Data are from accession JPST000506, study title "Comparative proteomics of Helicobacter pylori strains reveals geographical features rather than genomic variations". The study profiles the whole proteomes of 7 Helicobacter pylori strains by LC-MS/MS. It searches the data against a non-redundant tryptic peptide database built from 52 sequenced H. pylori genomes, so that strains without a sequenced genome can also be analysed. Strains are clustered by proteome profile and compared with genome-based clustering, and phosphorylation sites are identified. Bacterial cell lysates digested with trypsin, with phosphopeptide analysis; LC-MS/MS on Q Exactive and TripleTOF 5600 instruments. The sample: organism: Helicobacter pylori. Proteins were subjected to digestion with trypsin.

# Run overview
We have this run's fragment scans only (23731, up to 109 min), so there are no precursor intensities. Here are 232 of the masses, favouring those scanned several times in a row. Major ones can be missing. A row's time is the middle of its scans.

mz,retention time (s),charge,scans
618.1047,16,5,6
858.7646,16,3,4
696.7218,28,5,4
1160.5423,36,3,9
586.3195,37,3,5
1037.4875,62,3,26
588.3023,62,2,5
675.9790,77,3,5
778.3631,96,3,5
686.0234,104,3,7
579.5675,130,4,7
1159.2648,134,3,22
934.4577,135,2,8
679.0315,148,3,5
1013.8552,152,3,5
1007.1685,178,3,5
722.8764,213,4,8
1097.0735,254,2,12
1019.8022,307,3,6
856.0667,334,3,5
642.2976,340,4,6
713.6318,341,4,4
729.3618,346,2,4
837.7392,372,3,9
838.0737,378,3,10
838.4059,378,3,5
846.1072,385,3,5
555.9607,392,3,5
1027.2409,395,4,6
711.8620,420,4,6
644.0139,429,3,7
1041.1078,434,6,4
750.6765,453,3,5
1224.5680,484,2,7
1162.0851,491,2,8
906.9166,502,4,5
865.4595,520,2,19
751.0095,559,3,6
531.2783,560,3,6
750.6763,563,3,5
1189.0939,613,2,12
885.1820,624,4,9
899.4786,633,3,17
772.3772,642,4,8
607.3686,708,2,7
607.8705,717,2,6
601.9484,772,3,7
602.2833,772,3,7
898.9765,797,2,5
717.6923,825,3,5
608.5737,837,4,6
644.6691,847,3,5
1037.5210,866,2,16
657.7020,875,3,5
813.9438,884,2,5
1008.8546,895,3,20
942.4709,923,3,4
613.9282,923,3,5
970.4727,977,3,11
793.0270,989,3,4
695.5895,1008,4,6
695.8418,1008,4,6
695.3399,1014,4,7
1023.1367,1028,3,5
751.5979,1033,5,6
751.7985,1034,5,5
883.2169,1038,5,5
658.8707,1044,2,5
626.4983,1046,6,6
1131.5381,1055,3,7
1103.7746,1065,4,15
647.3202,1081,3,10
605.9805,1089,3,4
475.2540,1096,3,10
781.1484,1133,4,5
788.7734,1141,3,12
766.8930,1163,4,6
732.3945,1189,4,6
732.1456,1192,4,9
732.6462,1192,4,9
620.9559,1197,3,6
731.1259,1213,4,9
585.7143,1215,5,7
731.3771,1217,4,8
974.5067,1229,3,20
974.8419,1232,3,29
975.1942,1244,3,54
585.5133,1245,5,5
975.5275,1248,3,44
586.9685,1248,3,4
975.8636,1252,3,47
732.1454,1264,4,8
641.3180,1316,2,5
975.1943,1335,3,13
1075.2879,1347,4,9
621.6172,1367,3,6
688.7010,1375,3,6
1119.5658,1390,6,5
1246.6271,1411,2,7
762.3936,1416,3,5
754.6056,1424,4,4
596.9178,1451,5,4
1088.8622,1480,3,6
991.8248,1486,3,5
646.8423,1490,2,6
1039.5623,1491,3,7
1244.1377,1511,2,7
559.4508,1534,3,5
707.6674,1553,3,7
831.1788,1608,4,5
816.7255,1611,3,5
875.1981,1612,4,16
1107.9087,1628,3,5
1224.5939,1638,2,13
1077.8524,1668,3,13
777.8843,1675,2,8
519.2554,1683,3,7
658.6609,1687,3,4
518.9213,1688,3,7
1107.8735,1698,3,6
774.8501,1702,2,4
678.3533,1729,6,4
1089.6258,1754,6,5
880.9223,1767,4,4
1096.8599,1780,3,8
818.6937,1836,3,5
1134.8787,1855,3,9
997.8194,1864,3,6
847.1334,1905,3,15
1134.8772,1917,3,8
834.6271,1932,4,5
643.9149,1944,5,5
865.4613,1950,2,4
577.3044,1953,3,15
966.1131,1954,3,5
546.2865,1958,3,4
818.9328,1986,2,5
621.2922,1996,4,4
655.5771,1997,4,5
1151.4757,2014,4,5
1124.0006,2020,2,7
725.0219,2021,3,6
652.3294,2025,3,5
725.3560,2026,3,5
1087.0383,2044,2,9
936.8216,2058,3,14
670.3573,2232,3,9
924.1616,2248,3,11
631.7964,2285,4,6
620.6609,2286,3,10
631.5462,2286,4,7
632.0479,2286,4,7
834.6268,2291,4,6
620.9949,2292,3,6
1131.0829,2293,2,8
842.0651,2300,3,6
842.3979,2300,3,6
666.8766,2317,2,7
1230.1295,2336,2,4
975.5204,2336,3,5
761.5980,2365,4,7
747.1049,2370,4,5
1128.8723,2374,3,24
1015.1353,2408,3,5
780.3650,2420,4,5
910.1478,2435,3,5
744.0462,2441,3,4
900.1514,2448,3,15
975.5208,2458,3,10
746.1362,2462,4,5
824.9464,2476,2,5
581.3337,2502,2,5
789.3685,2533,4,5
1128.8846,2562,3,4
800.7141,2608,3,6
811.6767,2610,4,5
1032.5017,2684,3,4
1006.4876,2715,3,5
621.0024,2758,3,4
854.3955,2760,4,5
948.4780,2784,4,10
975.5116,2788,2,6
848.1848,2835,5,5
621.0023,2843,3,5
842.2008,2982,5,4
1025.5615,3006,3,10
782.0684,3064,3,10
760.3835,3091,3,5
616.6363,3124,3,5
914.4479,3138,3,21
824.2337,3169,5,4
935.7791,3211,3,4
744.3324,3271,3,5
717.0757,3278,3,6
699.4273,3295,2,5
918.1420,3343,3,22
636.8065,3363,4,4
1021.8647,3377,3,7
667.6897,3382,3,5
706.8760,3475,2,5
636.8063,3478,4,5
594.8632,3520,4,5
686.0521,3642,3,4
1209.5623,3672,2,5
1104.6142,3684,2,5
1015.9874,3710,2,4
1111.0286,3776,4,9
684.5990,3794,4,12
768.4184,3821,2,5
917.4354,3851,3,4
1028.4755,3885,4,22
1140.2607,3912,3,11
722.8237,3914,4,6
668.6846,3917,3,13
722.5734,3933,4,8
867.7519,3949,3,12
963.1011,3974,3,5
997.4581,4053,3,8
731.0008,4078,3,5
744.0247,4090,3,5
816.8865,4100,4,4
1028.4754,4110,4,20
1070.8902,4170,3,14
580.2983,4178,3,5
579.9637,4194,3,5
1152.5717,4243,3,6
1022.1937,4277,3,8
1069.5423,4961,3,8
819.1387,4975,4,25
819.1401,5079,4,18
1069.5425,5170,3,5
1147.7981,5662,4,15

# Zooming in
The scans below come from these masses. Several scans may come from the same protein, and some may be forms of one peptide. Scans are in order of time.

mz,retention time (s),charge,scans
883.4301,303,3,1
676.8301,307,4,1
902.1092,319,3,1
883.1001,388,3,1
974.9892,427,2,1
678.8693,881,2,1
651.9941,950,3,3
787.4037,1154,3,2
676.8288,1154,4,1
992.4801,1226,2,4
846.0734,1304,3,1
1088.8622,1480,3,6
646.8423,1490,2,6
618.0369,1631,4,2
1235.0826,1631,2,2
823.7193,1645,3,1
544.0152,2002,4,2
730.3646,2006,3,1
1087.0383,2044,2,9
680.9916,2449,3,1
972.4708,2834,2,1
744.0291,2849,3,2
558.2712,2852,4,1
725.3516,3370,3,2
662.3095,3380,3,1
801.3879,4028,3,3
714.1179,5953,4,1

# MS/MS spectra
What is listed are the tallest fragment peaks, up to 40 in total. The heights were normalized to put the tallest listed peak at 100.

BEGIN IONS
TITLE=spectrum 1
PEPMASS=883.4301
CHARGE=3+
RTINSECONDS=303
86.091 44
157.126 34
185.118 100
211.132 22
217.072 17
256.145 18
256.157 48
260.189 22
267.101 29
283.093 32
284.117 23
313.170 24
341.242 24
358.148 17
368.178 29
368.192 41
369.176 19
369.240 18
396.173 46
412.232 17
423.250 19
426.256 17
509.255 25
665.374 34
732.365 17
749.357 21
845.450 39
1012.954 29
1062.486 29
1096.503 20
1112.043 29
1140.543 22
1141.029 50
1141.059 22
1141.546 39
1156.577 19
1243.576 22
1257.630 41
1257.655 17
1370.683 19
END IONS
Best hit: LAALGVVDSEIAHEFNSN(+0.98)DLEYLK (weak); alternatively LAALGVVDSEIAHEFN(+0.98)SNDLEYLK (weak)
The peaks do not settle the modification site.
From: a variant or close relative of Isoleucine--tRNA ligase (ileS, A0AAE7P5F0)
Peak identities for the first candidate:
| m/z | ion |
|---|---|
| 423.25 | y3 |
| 665.37 | y5 |
| 1096.50 | y9 |
| 1243.58 | y10 |
| 1012.95 | y17^2 |
| 1062.49 | y18^2 |
| 1112.04 | y19^2 |
| 1140.54 | y20^2 |

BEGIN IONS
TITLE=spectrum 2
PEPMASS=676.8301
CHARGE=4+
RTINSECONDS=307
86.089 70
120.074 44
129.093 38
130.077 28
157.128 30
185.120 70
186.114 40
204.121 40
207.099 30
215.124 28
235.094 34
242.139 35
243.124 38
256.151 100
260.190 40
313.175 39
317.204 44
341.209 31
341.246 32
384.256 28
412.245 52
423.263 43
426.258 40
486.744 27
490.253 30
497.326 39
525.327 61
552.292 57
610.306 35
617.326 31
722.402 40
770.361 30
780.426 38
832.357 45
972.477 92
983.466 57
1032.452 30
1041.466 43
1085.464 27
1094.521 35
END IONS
Best hit: no reliable match

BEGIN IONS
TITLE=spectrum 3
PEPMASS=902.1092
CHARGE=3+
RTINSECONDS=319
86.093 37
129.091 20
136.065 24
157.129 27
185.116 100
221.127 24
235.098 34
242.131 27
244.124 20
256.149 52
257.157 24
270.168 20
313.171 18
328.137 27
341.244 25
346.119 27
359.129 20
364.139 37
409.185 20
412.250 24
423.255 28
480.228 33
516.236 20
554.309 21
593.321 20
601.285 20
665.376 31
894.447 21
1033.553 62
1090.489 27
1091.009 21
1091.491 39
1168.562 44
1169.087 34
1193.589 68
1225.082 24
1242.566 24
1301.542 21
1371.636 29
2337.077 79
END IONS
Best hit: LAALGVVDSEIAH(+57.02)EFNSNDLEYLK (very weak); alternatively LAALGVVDSE(+57.02)IAHEFNSNDLEYLK (very weak); alternatively LAALGVVD(+57.02)SEIAHEFNSNDLEYLK (very weak)
The peaks do not settle the modification site.
From: a variant or close relative of Isoleucine--tRNA ligase (ileS, A0AAE7P5F0), if the peptide is right
Peak identities for the first candidate:
| m/z | ion |
|---|---|
| 423.26 | y3 |
| 665.38 | y5 |
| 894.45 | y7 |
| 1242.57 | y10 |
| 1371.64 | y11 |
| 1090.49 | y18^2 |
| 1168.56 | y20^2 |
| 1225.08 | y21^2 |
| 157.13 | a2 |
| 86.09 | imm. L/I |

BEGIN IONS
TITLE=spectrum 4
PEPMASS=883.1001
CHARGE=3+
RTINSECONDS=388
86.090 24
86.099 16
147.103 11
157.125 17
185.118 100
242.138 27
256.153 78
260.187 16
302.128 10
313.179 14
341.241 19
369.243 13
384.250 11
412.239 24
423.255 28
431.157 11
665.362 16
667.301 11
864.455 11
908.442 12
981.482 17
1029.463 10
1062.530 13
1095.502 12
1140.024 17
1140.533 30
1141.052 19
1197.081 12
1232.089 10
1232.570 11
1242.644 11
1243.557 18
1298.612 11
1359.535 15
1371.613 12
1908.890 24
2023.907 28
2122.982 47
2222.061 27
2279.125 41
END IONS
Best hit: LAALGVVDSEIAHEFNSNDLEYLK (strong)
From: a variant or close relative of Isoleucine--tRNA ligase (ileS, A0AAE7P5F0)
Peak identities:
| m/z | ion |
|---|---|
| 423.26 | y3 |
| 981.48 | y8 |
| 1095.50 | y9 |
| 1371.61 | y11 |
| 1908.89 | y16 |
| 2023.91 | y17 |
| 2122.98 | y18 |
| 2222.06 | y19 |
| 2279.13 | y20 |
| 1140.02 | y20^2 |
| 1232.09 | y22^2 |
| 369.24 | b4 |
| 86.10 | imm. L/I |
| 1140.53 | y20^2 13C |

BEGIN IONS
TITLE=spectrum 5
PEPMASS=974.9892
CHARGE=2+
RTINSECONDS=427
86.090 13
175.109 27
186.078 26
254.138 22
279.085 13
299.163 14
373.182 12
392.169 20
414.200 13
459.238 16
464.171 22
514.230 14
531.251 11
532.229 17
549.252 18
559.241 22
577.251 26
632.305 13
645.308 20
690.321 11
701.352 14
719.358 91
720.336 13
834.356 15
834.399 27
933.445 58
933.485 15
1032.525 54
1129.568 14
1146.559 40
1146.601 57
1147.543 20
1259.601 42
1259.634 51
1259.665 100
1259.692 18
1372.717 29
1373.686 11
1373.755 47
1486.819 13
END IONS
Best hit: GQYDLILNVVDSTNLER (strong)
From: Ferrous iron transport protein B (feoB, A0A7K1P232)
Peak identities:
| m/z | ion |
|---|---|
| 719.36 | y6 |
| 834.40 | y7 |
| 933.45 | y8 |
| 1032.53 | y9 |
| 1146.56 | y10 |
| 1259.67 | y11 |
| 1372.72 | y12 |
| 464.17 | b4 |
| 577.25 | b5 |
| 701.35 | y6-18 |
| 559.24 | b5-18 |

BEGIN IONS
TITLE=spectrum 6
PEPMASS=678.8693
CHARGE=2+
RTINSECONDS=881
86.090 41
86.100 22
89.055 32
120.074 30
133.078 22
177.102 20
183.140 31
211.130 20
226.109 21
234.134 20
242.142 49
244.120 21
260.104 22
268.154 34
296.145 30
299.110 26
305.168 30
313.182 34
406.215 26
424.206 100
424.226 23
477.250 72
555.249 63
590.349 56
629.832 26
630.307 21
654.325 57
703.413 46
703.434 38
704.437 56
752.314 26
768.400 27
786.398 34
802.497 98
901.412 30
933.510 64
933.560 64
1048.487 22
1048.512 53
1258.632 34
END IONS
Best hit: (-17.03)-QAIQMVLLATASK (strong)
From: Isoleucine--tRNA ligase (ileS, A0AAE7P5F0)
Peak identities:
| m/z | ion |
|---|---|
| 590.35 | y6 |
| 703.43 | y7 |
| 802.50 | y8 |
| 933.56 | y9 |
| 424.23 | b4 |
| 555.25 | b5 |
| 654.33 | b6 |
| 406.22 | b4-18 |
| 933.51 | b9-18 |

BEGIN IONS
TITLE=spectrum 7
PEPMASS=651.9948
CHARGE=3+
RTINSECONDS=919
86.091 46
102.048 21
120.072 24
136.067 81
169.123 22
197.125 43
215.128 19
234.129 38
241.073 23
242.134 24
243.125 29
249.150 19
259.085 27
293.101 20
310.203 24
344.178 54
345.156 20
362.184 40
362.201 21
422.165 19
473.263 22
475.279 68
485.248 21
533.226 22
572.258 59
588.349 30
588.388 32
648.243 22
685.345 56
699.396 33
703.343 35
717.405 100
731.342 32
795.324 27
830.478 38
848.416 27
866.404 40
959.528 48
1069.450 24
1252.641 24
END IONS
Best hit: ESYPILYEELEILQSK (moderate); alternatively ETYPVLYEELEILQSK (very weak)
Another sequence also explains some of the peaks.
Peak identities for the first candidate:
| m/z | ion |
|---|---|
| 362.20 | y3 |
| 475.28 | y4 |
| 717.41 | y6 |
| 959.53 | y8 |
| 699.40 | y6-18 |
| 685.35 | b6-18 |
| 848.42 | b7-18 |

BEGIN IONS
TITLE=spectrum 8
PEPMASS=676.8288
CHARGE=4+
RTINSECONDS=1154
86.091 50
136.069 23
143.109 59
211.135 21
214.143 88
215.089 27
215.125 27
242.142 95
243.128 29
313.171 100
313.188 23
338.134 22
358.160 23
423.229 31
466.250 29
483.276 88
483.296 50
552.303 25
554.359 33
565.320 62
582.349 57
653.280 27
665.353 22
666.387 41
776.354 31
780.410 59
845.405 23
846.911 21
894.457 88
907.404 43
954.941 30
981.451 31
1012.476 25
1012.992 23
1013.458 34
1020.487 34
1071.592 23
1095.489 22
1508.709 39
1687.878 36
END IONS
Best hit: (+57.02)-LAALGVVDSEIAHEFNSNDLEYLK (very weak)
From: a variant or close relative of Isoleucine--tRNA ligase (ileS, A0AAE7P5F0), if the peptide is right
Peak identities:
| m/z | ion |
|---|---|
| 552.30 | y4 |
| 780.41 | y6 |
| 894.46 | y7 |
| 1508.71 | y12 |
| 846.91 | y14^2 |
| 954.94 | y16^2 |
| 1012.48 | y17^2 |
| 845.41 | y23^3 |
| 313.19 | b3 |
| 483.30 | b5 |
| 1020.49 | b19^2 |
| 358.16 | int. DLE |

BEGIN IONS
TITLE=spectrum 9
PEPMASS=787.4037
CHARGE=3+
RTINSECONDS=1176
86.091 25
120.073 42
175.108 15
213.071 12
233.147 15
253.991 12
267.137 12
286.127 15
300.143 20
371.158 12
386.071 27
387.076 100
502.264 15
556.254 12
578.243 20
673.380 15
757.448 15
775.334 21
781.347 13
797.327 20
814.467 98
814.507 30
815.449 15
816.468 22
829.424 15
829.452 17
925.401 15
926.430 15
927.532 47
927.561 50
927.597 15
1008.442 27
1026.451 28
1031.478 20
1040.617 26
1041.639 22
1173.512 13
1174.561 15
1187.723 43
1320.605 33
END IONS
Best hit: TNATHSNAQTFFILGINEILR (strong)
From: Lytic transglycosylase domain-containing protein (HGK51_03165, A0ABD7CCZ3)
Peak identities:
| m/z | ion |
|---|---|
| 757.45 | y6 |
| 814.47 | y7 |
| 927.56 | y8 |
| 1040.62 | y9 |
| 1187.72 | y10 |
| 925.40 | b9 |
| 1026.45 | b10 |
| 1173.51 | b11 |
| 1320.61 | b12 |
| 371.16 | b4-17 |
| 1008.44 | b10-18 |

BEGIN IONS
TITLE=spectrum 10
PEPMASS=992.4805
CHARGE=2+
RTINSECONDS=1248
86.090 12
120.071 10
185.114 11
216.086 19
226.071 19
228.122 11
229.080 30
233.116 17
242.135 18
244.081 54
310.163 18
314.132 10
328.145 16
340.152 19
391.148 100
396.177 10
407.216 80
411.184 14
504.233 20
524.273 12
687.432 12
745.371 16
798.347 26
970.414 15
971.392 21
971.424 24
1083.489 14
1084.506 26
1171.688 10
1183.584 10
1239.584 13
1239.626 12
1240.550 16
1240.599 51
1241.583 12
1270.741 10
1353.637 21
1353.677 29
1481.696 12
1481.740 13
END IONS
Best hit: NEFLQLGVLGDFEDPYK (weak)
From: Isoleucine--tRNA ligase (ileS, A0AAE7P5F0), if the peptide is right
Peak identities:
| m/z | ion |
|---|---|
| 970.41 | y8 |
| 1083.49 | y9 |
| 1239.58 | y11 |

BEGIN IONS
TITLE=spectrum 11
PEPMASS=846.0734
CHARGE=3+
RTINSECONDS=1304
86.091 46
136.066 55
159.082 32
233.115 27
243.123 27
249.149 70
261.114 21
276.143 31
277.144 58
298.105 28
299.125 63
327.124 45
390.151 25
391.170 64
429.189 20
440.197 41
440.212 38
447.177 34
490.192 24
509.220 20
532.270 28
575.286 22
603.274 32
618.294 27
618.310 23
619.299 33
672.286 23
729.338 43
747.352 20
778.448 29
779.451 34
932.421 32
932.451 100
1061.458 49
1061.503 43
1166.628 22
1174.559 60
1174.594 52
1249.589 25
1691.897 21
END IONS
Best hit: IYYYLSPYEGIIEWQNIDEK (strong)
From: a variant or close relative of Lytic transglycosylase domain-containing protein (HGK51_03165, A0ABD7CCZ3)
Peak identities:
| m/z | ion |
|---|---|
| 618.31 | y5 |
| 932.45 | y7 |
| 1061.50 | y8 |
| 1174.56 | y9 |
| 440.21 | b3 |
| 603.27 | b4 |
| 1249.59 | b10 |
| 729.34 | y6-17 |
| 575.29 | a4 |
| 429.19 | int. WQN |

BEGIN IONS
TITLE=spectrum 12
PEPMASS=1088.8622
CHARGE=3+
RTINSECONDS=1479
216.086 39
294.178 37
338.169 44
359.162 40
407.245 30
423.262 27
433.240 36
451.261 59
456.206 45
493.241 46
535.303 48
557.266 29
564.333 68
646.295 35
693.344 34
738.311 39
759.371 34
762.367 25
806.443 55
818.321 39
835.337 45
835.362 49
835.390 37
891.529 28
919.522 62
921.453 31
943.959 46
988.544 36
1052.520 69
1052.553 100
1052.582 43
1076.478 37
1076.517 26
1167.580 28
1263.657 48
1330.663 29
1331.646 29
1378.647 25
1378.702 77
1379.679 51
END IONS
Best hit: IISHIQNLSQEDPPFNTYDPFSWQIFK (weak); alternatively IISHLQNLSQEDPPFNTYDPFSWQIFK (weak)
The sequence fits with Ile and with Leu.
From: Lytic transglycosylase domain-containing protein (HGK51_03165, A0ABD7CCZ3)
Peak identities for the first candidate:
| m/z | ion |
|---|---|
| 294.18 | y2 |
| 1052.55 | y8 |
| 1167.58 | y9 |
| 1330.66 | y10 |
| 943.96 | y15^2 |
| 451.26 | b4 |
| 806.44 | b7 |
| 919.52 | b8 |
| 1263.66 | b11 |
| 1378.70 | b12 |
| 988.54 | b9-18 |
| 557.27 | int. PPFNT |
| 646.30 | int. PFSWQ |

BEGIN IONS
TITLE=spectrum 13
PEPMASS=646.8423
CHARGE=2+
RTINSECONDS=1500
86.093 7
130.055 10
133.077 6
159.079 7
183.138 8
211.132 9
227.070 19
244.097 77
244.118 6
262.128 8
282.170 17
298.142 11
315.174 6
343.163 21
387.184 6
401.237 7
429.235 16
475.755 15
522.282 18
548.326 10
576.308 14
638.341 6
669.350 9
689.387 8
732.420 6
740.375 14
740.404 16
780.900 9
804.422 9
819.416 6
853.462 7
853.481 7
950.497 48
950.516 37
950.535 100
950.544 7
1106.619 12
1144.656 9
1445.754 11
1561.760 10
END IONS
Best hit: WGVPLAFFIDK (very strong)
From: Isoleucine--tRNA ligase (ileS, A0AAE7P5F0)
Peak identities:
| m/z | ion |
|---|---|
| 522.28 | y4 |
| 669.35 | y5 |
| 740.40 | y6 |
| 853.48 | y7 |
| 950.54 | y8 |
| 1106.62 | y10 |
| 638.34 | precursor-17^2 |

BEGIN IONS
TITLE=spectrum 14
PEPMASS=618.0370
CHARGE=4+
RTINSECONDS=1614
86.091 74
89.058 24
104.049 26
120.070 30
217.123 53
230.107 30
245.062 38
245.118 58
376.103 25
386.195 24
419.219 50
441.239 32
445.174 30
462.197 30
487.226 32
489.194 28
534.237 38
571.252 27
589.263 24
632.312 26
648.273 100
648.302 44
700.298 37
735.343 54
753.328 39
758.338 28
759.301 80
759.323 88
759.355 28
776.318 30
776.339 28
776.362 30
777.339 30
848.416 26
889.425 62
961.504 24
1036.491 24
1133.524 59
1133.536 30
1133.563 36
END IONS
Best hit: ATTQWFILMDEPFIQNDGSQK (strong)
From: Isoleucine--tRNA ligase (ileS, A0AAE7P5F0)
Peak identities:
| m/z | ion |
|---|---|
| 419.22 | y4 |
| 534.24 | y5 |
| 648.30 | y6 |
| 776.36 | y7 |
| 889.43 | y8 |
| 1036.49 | y9 |
| 1133.56 | y10 |
| 735.34 | b6 |
| 848.42 | b7 |
| 961.50 | b8 |
| 758.34 | y7-18 |
| 759.32 | y7-17 |
| 571.25 | b5-17 |
| 489.19 | int. LMDE |
| 104.05 | imm. M |

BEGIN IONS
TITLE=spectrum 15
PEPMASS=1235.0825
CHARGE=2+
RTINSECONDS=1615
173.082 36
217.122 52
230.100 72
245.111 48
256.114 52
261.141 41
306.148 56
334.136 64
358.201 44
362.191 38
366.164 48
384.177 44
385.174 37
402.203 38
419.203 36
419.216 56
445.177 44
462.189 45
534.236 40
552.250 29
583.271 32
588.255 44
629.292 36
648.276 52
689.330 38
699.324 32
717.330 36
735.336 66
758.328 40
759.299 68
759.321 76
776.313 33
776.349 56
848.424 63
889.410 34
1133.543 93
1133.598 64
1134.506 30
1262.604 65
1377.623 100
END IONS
The same neutral mass as scan 14, in a different charge state and at about the same time. The peaks in common include that scan's b6, b7, y7 and y10.
Best hit: ATTQWFILMDEPFIQNDGSQK (strong)
From: Isoleucine--tRNA ligase (ileS, A0AAE7P5F0)
Peak identities:
| m/z | ion |
|---|---|
| 776.35 | y7 |
| 1133.54 | y10 |
| 1262.60 | y11 |
| 1377.62 | y12 |
| 689.33 | y12^2 |
| 402.20 | b4 |
| 735.34 | b6 |
| 848.42 | b7 |
| 759.32 | y7-17 |
| 385.17 | b4-17 |
| 717.33 | b6-18 |

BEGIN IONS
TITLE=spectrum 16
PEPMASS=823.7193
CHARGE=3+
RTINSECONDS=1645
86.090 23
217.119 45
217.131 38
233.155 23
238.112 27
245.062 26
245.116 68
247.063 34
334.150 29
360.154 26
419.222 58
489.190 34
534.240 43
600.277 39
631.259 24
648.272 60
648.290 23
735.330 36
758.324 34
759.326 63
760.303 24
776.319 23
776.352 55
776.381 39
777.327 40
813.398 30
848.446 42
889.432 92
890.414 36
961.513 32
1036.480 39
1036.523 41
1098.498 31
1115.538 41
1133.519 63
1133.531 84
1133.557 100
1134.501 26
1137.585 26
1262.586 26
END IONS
The same neutral mass as scan 15, at another charge. Shared peaks include that scan's y7, y10 and y11.
Best hit: ATTQWFILMDEPFIQNDGSQK (strong)
From: Isoleucine--tRNA ligase (ileS, A0AAE7P5F0)
Peak identities:
| m/z | ion |
|---|---|
| 419.22 | y4 |
| 648.29 | y6 |
| 776.35 | y7 |
| 889.43 | y8 |
| 1036.52 | y9 |
| 1133.56 | y10 |
| 1262.59 | y11 |
| 848.45 | b7 |
| 961.51 | b8 |
| 631.26 | y6-17 |
| 759.33 | y7-17 |
| 1115.54 | y10-18 |

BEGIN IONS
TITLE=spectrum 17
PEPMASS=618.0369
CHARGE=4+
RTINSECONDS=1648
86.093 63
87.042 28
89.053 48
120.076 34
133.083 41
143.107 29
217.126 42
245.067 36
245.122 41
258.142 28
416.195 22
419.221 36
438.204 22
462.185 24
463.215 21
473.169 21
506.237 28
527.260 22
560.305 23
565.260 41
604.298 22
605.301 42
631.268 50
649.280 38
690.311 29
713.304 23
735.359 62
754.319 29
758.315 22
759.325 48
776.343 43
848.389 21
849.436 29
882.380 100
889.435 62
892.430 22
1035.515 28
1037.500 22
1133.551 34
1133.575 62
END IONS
The same precursor as scan 14. Recurring here: that scan's b6, y4, y8 and y10.
Best hit: ATTQWFILMDEPFIQNDGSQK (strong)
From: Isoleucine--tRNA ligase (ileS, A0AAE7P5F0)
Peak identities:
| m/z | ion |
|---|---|
| 419.22 | y4 |
| 776.34 | y7 |
| 889.44 | y8 |
| 1133.55 | y10 |
| 735.36 | b6 |
| 258.14 | y2-17 |
| 631.27 | y6-17 |
| 759.33 | y7-17 |
| 473.17 | int. MDEP |
| 86.09 | imm. L/I |

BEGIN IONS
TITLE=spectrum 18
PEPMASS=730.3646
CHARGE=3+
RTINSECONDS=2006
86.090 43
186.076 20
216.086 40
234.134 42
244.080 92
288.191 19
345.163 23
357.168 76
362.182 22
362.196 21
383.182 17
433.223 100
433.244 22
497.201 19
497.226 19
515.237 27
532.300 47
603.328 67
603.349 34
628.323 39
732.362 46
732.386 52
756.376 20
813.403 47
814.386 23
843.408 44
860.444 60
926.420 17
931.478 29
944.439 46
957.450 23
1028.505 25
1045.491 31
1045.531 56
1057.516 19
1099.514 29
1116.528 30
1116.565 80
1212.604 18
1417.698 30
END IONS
Best hit: NEISAIQGM(+15.99)IANAQEAVAQSK (very strong)
From: Helicobacter outer membrane protein (HPATCC43504_01085, A0AAD1DB28)
Peak identities:
| m/z | ion |
|---|---|
| 362.20 | y3 |
| 433.24 | y4 |
| 532.30 | y5 |
| 603.35 | y6 |
| 732.39 | y7 |
| 860.44 | y8 |
| 931.48 | y9 |
| 1045.53 | y10 |
| 1116.57 | y11 |
| 357.17 | b3 |
| 515.24 | b5 |
| 628.32 | b6 |
| 756.38 | b7 |
| 813.40 | b8 |
| 843.41 | y8-17 |
| 1028.51 | y10-17 |
| 1099.51 | y11-17 |
| 1212.60 | y12-17 |
| 497.23 | b5-18 |

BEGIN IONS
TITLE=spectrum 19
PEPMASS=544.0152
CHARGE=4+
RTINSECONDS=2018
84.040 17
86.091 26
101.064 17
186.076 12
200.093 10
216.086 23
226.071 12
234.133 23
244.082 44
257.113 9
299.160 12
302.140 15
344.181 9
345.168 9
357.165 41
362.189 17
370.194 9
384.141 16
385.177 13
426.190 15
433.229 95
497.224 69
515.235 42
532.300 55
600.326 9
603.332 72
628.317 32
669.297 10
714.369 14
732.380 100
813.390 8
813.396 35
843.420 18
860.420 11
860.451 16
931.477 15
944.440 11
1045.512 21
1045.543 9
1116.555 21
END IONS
Compared with scan 18, the neutral mass is about 16.04 Da lighter. Shared peaks include scan 18's b6, b8, y5, y7, y8, y9, y10 and y11.
Best hit: NEISAIQGMIANAQEAVAQSK (strong)
From: Helicobacter outer membrane protein (HPATCC43504_01085, A0AAD1DB28)
Peak identities:
| m/z | ion |
|---|---|
| 433.23 | y4 |
| 532.30 | y5 |
| 603.33 | y6 |
| 732.38 | y7 |
| 860.45 | y8 |
| 931.48 | y9 |
| 1045.51 | y10 |
| 1116.56 | y11 |
| 515.24 | b5 |
| 628.32 | b6 |
| 813.40 | b8 |
| 944.44 | b9 |
| 345.17 | y3-17 |
| 714.37 | y7-18 |
| 843.42 | y8-17 |
| 426.19 | b4-18 |
| 497.22 | b5-18 |
| 600.33 | a6 |
| 385.18 | int. ANAQ |

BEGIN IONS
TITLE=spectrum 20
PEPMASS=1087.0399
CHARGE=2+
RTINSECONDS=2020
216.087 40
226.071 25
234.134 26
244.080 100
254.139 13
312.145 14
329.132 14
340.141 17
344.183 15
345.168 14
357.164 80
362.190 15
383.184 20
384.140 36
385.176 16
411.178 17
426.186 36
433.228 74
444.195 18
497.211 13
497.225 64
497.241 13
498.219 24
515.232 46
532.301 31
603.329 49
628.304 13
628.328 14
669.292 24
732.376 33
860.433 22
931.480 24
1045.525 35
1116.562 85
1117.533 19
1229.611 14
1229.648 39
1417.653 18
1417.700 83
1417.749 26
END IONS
The same neutral mass as scan 19, in a different charge state and at about the same time. Shared peaks include scan 19's b6, y5, y7, y8, y9, y10 and y11.
Best hit: NEISAIQGMIANAQEAVAQSK (strong)
From: Helicobacter outer membrane protein (HPATCC43504_01085, A0AAD1DB28)
Peak identities:
| m/z | ion |
|---|---|
| 532.30 | y5 |
| 732.38 | y7 |
| 860.43 | y8 |
| 931.48 | y9 |
| 1045.53 | y10 |
| 1116.56 | y11 |
| 1229.65 | y12 |
| 1417.70 | y14 |
| 628.33 | b6 |
| 497.24 | b5-18 |
| 498.22 | b5-17 |

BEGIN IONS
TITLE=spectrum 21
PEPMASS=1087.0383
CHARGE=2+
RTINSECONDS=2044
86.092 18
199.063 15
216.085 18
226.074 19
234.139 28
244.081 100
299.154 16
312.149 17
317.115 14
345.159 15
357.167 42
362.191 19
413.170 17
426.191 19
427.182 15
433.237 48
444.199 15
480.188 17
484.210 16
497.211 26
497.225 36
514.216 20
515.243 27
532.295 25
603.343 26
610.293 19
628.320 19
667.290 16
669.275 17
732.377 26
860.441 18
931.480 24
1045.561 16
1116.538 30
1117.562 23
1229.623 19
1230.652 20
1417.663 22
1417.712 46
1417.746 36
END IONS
The same precursor as scan 20 and at about the same time. Recurring here: that scan's b6, y7, y8, y9, y12 and y14.
Best hit: NEISAIQGMIANAQEAVAQSK (strong)
From: Helicobacter outer membrane protein (HPATCC43504_01085, A0AAD1DB28)
Peak identities:
| m/z | ion |
|---|---|
| 433.24 | y4 |
| 603.34 | y6 |
| 732.38 | y7 |
| 860.44 | y8 |
| 931.48 | y9 |
| 1229.62 | y12 |
| 1417.71 | y14 |
| 444.20 | b4 |
| 515.24 | b5 |
| 628.32 | b6 |
| 426.19 | b4-18 |
| 427.18 | b4-17 |
| 497.23 | b5-18 |

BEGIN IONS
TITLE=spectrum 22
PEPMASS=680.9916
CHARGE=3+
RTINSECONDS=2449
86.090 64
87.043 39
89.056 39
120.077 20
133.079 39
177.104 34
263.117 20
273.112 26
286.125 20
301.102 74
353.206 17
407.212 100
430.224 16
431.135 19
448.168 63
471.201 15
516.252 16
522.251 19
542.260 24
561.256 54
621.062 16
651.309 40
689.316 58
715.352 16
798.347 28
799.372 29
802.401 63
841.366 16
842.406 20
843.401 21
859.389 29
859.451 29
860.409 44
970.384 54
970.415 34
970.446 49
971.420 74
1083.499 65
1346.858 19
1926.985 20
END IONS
Best hit: (+57.02)-NEFLQLGVLGDFEDPYK (weak); alternatively NE(+57.02)FLQLGVLGDFEDPYK (very weak)
The peaks do not settle the modification site.
From: Isoleucine--tRNA ligase (ileS, A0AAE7P5F0), if the peptide is right
Peak identities for the first candidate:
| m/z | ion |
|---|---|
| 522.25 | y4 |
| 651.31 | y5 |
| 798.35 | y6 |
| 970.42 | y8 |
| 1083.50 | y9 |
| 542.26 | y9^2 |
| 561.26 | b4 |
| 689.32 | b5 |
| 802.40 | b6 |
| 842.41 | b7-17 |
| 120.08 | imm. F |

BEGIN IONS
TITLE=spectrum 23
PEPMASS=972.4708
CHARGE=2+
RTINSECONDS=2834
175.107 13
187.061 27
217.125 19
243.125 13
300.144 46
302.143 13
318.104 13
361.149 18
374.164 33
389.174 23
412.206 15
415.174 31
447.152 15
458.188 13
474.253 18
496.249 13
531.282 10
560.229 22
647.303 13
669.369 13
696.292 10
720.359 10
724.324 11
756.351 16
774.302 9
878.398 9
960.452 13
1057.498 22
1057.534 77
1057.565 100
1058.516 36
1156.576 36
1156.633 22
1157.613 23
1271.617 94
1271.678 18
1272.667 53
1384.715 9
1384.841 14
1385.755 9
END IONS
Best hit: GEIMEIDVPFGSIFAYR (strong)
From: Potassium transporter TrkA (F7218_00895, A0A7K1NZ18)
Peak identities:
| m/z | ion |
|---|---|
| 669.37 | y5 |
| 1057.53 | y9 |
| 1156.63 | y10 |
| 1271.62 | y11 |
| 1384.72 | y12 |
| 560.23 | b5 |

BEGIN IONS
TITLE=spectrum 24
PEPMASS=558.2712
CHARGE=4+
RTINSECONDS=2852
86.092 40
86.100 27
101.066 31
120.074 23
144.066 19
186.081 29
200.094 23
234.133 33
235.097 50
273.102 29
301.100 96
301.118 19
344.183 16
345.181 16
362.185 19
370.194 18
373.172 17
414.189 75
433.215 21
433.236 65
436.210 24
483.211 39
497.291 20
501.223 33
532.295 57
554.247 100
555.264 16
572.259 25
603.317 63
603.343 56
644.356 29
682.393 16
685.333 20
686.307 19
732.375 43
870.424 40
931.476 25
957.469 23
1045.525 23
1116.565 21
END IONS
Compared with scan 20, the neutral mass is about 56.99 Da heavier. The peaks in common include that scan's y5, y7, y9, y10 and y11. Moved by the same mass: that scan's b6 to 685.33.
Best hit: (+57.02)-NEISAIQGMIANAQEAVAQSK (moderate)
From: Helicobacter outer membrane protein (HPATCC43504_01085, A0AAD1DB28), if the peptide is right
Peak identities:
| m/z | ion |
|---|---|
| 433.24 | y4 |
| 532.30 | y5 |
| 603.34 | y6 |
| 732.38 | y7 |
| 931.48 | y9 |
| 1045.53 | y10 |
| 1116.57 | y11 |
| 301.12 | b2 |
| 414.19 | b3 |
| 501.22 | b4 |
| 572.26 | b5 |
| 685.33 | b6 |
| 870.42 | b8 |
| 344.18 | y3-18 |
| 345.18 | y3-17 |
| 483.21 | b4-18 |
| 554.25 | b5-18 |

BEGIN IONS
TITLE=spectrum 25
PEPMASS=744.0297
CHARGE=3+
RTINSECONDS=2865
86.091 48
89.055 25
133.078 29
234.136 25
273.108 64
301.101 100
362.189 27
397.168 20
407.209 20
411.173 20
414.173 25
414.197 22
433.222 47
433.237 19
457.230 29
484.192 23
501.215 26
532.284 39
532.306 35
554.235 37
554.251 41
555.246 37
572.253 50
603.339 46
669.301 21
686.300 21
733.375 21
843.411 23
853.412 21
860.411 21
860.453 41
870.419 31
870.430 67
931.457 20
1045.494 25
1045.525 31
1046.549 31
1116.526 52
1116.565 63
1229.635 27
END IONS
Best hit: NE(+57.02)ISAIQGMIANAQEAVAQSK (very weak); alternatively (+57.02)-NEISAIQGMIANAQEAVAQSK (very weak)
The peaks do not settle the modification site.
From: Helicobacter outer membrane protein (HPATCC43504_01085, A0AAD1DB28), if the peptide is right
Peak identities for the first candidate:
| m/z | ion |
|---|---|
| 433.24 | y4 |
| 532.31 | y5 |
| 603.34 | y6 |
| 860.45 | y8 |
| 1045.53 | y10 |
| 1116.57 | y11 |
| 1229.64 | y12 |
| 414.20 | b3 |
| 870.43 | b8 |
| 843.41 | y8-17 |
| 397.17 | b3-17 |
| 554.25 | b5-18 |
| 555.25 | b5-17 |
| 853.41 | b8-17 |

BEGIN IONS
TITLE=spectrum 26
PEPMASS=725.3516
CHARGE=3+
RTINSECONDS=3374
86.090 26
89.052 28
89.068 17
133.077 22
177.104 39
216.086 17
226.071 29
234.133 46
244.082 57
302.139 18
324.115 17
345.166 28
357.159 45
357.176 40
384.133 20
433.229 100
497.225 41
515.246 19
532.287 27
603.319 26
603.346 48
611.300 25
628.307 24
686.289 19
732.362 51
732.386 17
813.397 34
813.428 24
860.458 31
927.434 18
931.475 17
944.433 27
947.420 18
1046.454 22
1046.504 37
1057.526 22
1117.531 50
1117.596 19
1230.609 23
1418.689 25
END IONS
Against scan 20, this peptide measures about 0.97 Da heavier. Recurring here: that scan's y7 and y9. Shifted by that mass: that scan's y10 to 1046.50, y11 to 1117.53, y12 to 1230.61, y14 to 1418.69.
Best hit: NEISAIQGMIAN(+0.98)AQEAVAQSK (very strong)
From: Helicobacter outer membrane protein (HPATCC43504_01085, A0AAD1DB28)
Peak identities:
| m/z | ion |
|---|---|
| 433.23 | y4 |
| 603.35 | y6 |
| 732.39 | y7 |
| 860.46 | y8 |
| 931.48 | y9 |
| 1046.50 | y10 |
| 1117.53 | y11 |
| 1230.61 | y12 |
| 1418.69 | y14 |
| 357.18 | b3 |
| 515.25 | b5 |
| 813.40 | b8 |
| 944.43 | b9 |
| 1057.53 | b10 |
| 497.23 | b5-18 |
| 611.30 | b6-17 |
| 927.43 | b9-17 |

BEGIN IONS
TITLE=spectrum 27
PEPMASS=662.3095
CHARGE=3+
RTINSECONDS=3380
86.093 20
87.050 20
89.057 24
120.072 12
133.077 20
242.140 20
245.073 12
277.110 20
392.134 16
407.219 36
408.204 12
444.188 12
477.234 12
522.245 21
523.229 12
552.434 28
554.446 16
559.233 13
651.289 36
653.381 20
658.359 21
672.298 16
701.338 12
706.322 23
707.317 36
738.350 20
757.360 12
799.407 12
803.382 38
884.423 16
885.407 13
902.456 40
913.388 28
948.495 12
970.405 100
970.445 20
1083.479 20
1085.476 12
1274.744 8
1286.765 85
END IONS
Best hit: N(+0.98)EFLQLGVLGDFEDPYK (strong)
From: Isoleucine--tRNA ligase (ileS, A0AAE7P5F0)
Peak identities:
| m/z | ion |
|---|---|
| 407.22 | y3 |
| 522.25 | y4 |
| 651.29 | y5 |
| 913.39 | y7 |
| 970.41 | y8 |
| 1083.48 | y9 |
| 245.07 | b2 |
| 392.13 | b3 |
| 803.38 | b7 |
| 902.46 | b8 |
| 884.42 | b8-18 |
| 885.41 | b8-17 |
| 86.09 | imm. L/I |

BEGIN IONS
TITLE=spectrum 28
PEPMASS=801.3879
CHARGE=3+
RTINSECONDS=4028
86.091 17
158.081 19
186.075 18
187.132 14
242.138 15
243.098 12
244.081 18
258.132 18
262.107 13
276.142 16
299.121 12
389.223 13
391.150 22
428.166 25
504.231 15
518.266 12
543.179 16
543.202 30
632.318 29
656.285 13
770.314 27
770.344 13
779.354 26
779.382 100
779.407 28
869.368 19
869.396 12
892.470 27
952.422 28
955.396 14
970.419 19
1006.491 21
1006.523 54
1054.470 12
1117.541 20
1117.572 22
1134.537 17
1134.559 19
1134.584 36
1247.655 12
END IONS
Best hit: NAPSNEDLNVTLQNIFNEIEK (strong)
From: site-specific DNA-methyltransferase (adenine-specific) (EC518_01845, A0A438XZ86)
Peak identities:
| m/z | ion |
|---|---|
| 632.32 | y5 |
| 779.38 | y6 |
| 892.47 | y7 |
| 1006.52 | y8 |
| 1134.58 | y9 |
| 1247.66 | y10 |
| 955.40 | b9 |
| 1054.47 | b10 |
| 1117.54 | y9-17 |
| 543.20 | int. PSNED |
| 656.29 | int. PSNEDL |

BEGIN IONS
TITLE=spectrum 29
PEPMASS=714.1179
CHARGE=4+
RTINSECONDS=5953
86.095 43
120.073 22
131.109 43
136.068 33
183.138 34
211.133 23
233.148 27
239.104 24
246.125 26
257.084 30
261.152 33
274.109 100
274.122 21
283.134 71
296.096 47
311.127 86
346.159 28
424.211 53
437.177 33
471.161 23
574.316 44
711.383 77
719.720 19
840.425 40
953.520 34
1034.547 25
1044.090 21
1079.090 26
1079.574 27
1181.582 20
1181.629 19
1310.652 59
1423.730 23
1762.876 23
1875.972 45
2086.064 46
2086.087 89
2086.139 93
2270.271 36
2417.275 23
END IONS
Best hit: LC(+57.02)YFLAPILTHTIEEVLEHSQALR (very strong)
From: a variant or close relative of Isoleucine--tRNA ligase (ileS, A0AAE7P5F0)
Peak identities:
| m/z | ion |
|---|---|
| 574.32 | y5 |
| 711.38 | y6 |
| 840.43 | y7 |
| 953.52 | y8 |
| 1181.63 | y10 |
| 1310.65 | y11 |
| 1423.73 | y12 |
| 1762.88 | y15 |
| 1875.97 | y16 |
| 2086.14 | y18 |
| 1079.09 | y19^2 |
| 719.72 | y19^3 |
| 2270.27 | y20 |
| 2417.28 | y21 |
| 274.12 | b2 |
| 437.18 | b3 |
| 1034.55 | y18-18^2 |
| 246.13 | a2 |
| 86.10 | imm. L/I |

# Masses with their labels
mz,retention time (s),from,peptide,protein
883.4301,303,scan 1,LAALGVVDSEIAHEFNSN(+0.98)DLEYLK (site uncertain),a variant or close relative of ileS
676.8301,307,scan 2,unassigned,-
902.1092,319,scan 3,LAALGVVDSEIAH(+57.02)EFNSNDLEYLK (only a guess),"a variant or close relative of ileS, if the peptide is right"
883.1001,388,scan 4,LAALGVVDSEIAHEFNSNDLEYLK,a variant or close relative of ileS
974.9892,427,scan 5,GQYDLILNVVDSTNLER,feoB
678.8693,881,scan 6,(-17.03)-QAIQMVLLATASK,ileS
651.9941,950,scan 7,ESYPILYEELEILQSK (uncertain),-
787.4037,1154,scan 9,TNATHSNAQTFFILGINEILR,Lytic transglycosylase domain-containing protein (A0ABD7CCZ3)
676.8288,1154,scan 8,(+57.02)-LAALGVVDSEIAHEFNSNDLEYLK (only a guess),"a variant or close relative of ileS, if the peptide is right"
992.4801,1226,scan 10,NEFLQLGVLGDFEDPYK (uncertain),"ileS, if the peptide is right"
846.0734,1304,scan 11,IYYYLSPYEGIIEWQNIDEK,a variant or close relative of Lytic transglycosylase domain-containing protein (A0ABD7CCZ3)
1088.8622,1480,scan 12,IISHIQNLSQEDPPFNTYDPFSWQIFK (I or L uncertain),Lytic transglycosylase domain-containing protein (A0ABD7CCZ3)
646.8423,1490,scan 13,WGVPLAFFIDK,ileS
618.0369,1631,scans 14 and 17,ATTQWFILMDEPFIQNDGSQK,ileS
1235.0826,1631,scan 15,ATTQWFILMDEPFIQNDGSQK,ileS
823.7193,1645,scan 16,ATTQWFILMDEPFIQNDGSQK,ileS
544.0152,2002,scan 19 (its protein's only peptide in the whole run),NEISAIQGMIANAQEAVAQSK,Helicobacter outer membrane protein (A0AAD1DB28) (rests on one peptide)
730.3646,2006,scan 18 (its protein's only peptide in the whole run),NEISAIQGM(+15.99)IANAQEAVAQSK,Helicobacter outer membrane protein (A0AAD1DB28) (rests on one peptide)
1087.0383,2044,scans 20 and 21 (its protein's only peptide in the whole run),NEISAIQGMIANAQEAVAQSK,Helicobacter outer membrane protein (A0AAD1DB28) (rests on one peptide)
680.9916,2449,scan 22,(+57.02)-NEFLQLGVLGDFEDPYK (uncertain),"ileS, if the peptide is right"
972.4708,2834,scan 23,GEIMEIDVPFGSIFAYR,Potassium transporter TrkA (A0A7K1NZ18)
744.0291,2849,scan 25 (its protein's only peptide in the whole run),NE(+57.02)ISAIQGMIANAQEAVAQSK (only a guess),"Helicobacter outer membrane protein (A0AAD1DB28), if the peptide is right (rests on one peptide)"
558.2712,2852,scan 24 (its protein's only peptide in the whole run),(+57.02)-NEISAIQGMIANAQEAVAQSK (uncertain),"Helicobacter outer membrane protein (A0AAD1DB28), if the peptide is right (rests on one peptide)"
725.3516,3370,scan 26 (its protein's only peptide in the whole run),NEISAIQGMIAN(+0.98)AQEAVAQSK,Helicobacter outer membrane protein (A0AAD1DB28) (rests on one peptide)
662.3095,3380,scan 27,N(+0.98)EFLQLGVLGDFEDPYK,ileS
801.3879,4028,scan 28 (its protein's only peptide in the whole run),NAPSNEDLNVTLQNIFNEIEK,site-specific DNA-methyltransferase (adenine-specific) (A0A438XZ86) (rests on one peptide)
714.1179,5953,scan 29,LC(+57.02)YFLAPILTHTIEEVLEHSQALR,a variant or close relative of ileS

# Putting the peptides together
- Scans 1, 4, 6, 13, 14, 15, 16, 17, 27 and 29: 6 peptides of Isoleucine--tRNA ligase (ileS, A0AAE7P5F0) or of its close relatives. Scans 3, 8, 10 and 22 may belong here too.
- Scans 9, 11 and 12: 3 peptides of Lytic transglycosylase domain-containing protein (HGK51_03165, A0ABD7CCZ3) or of its close relatives.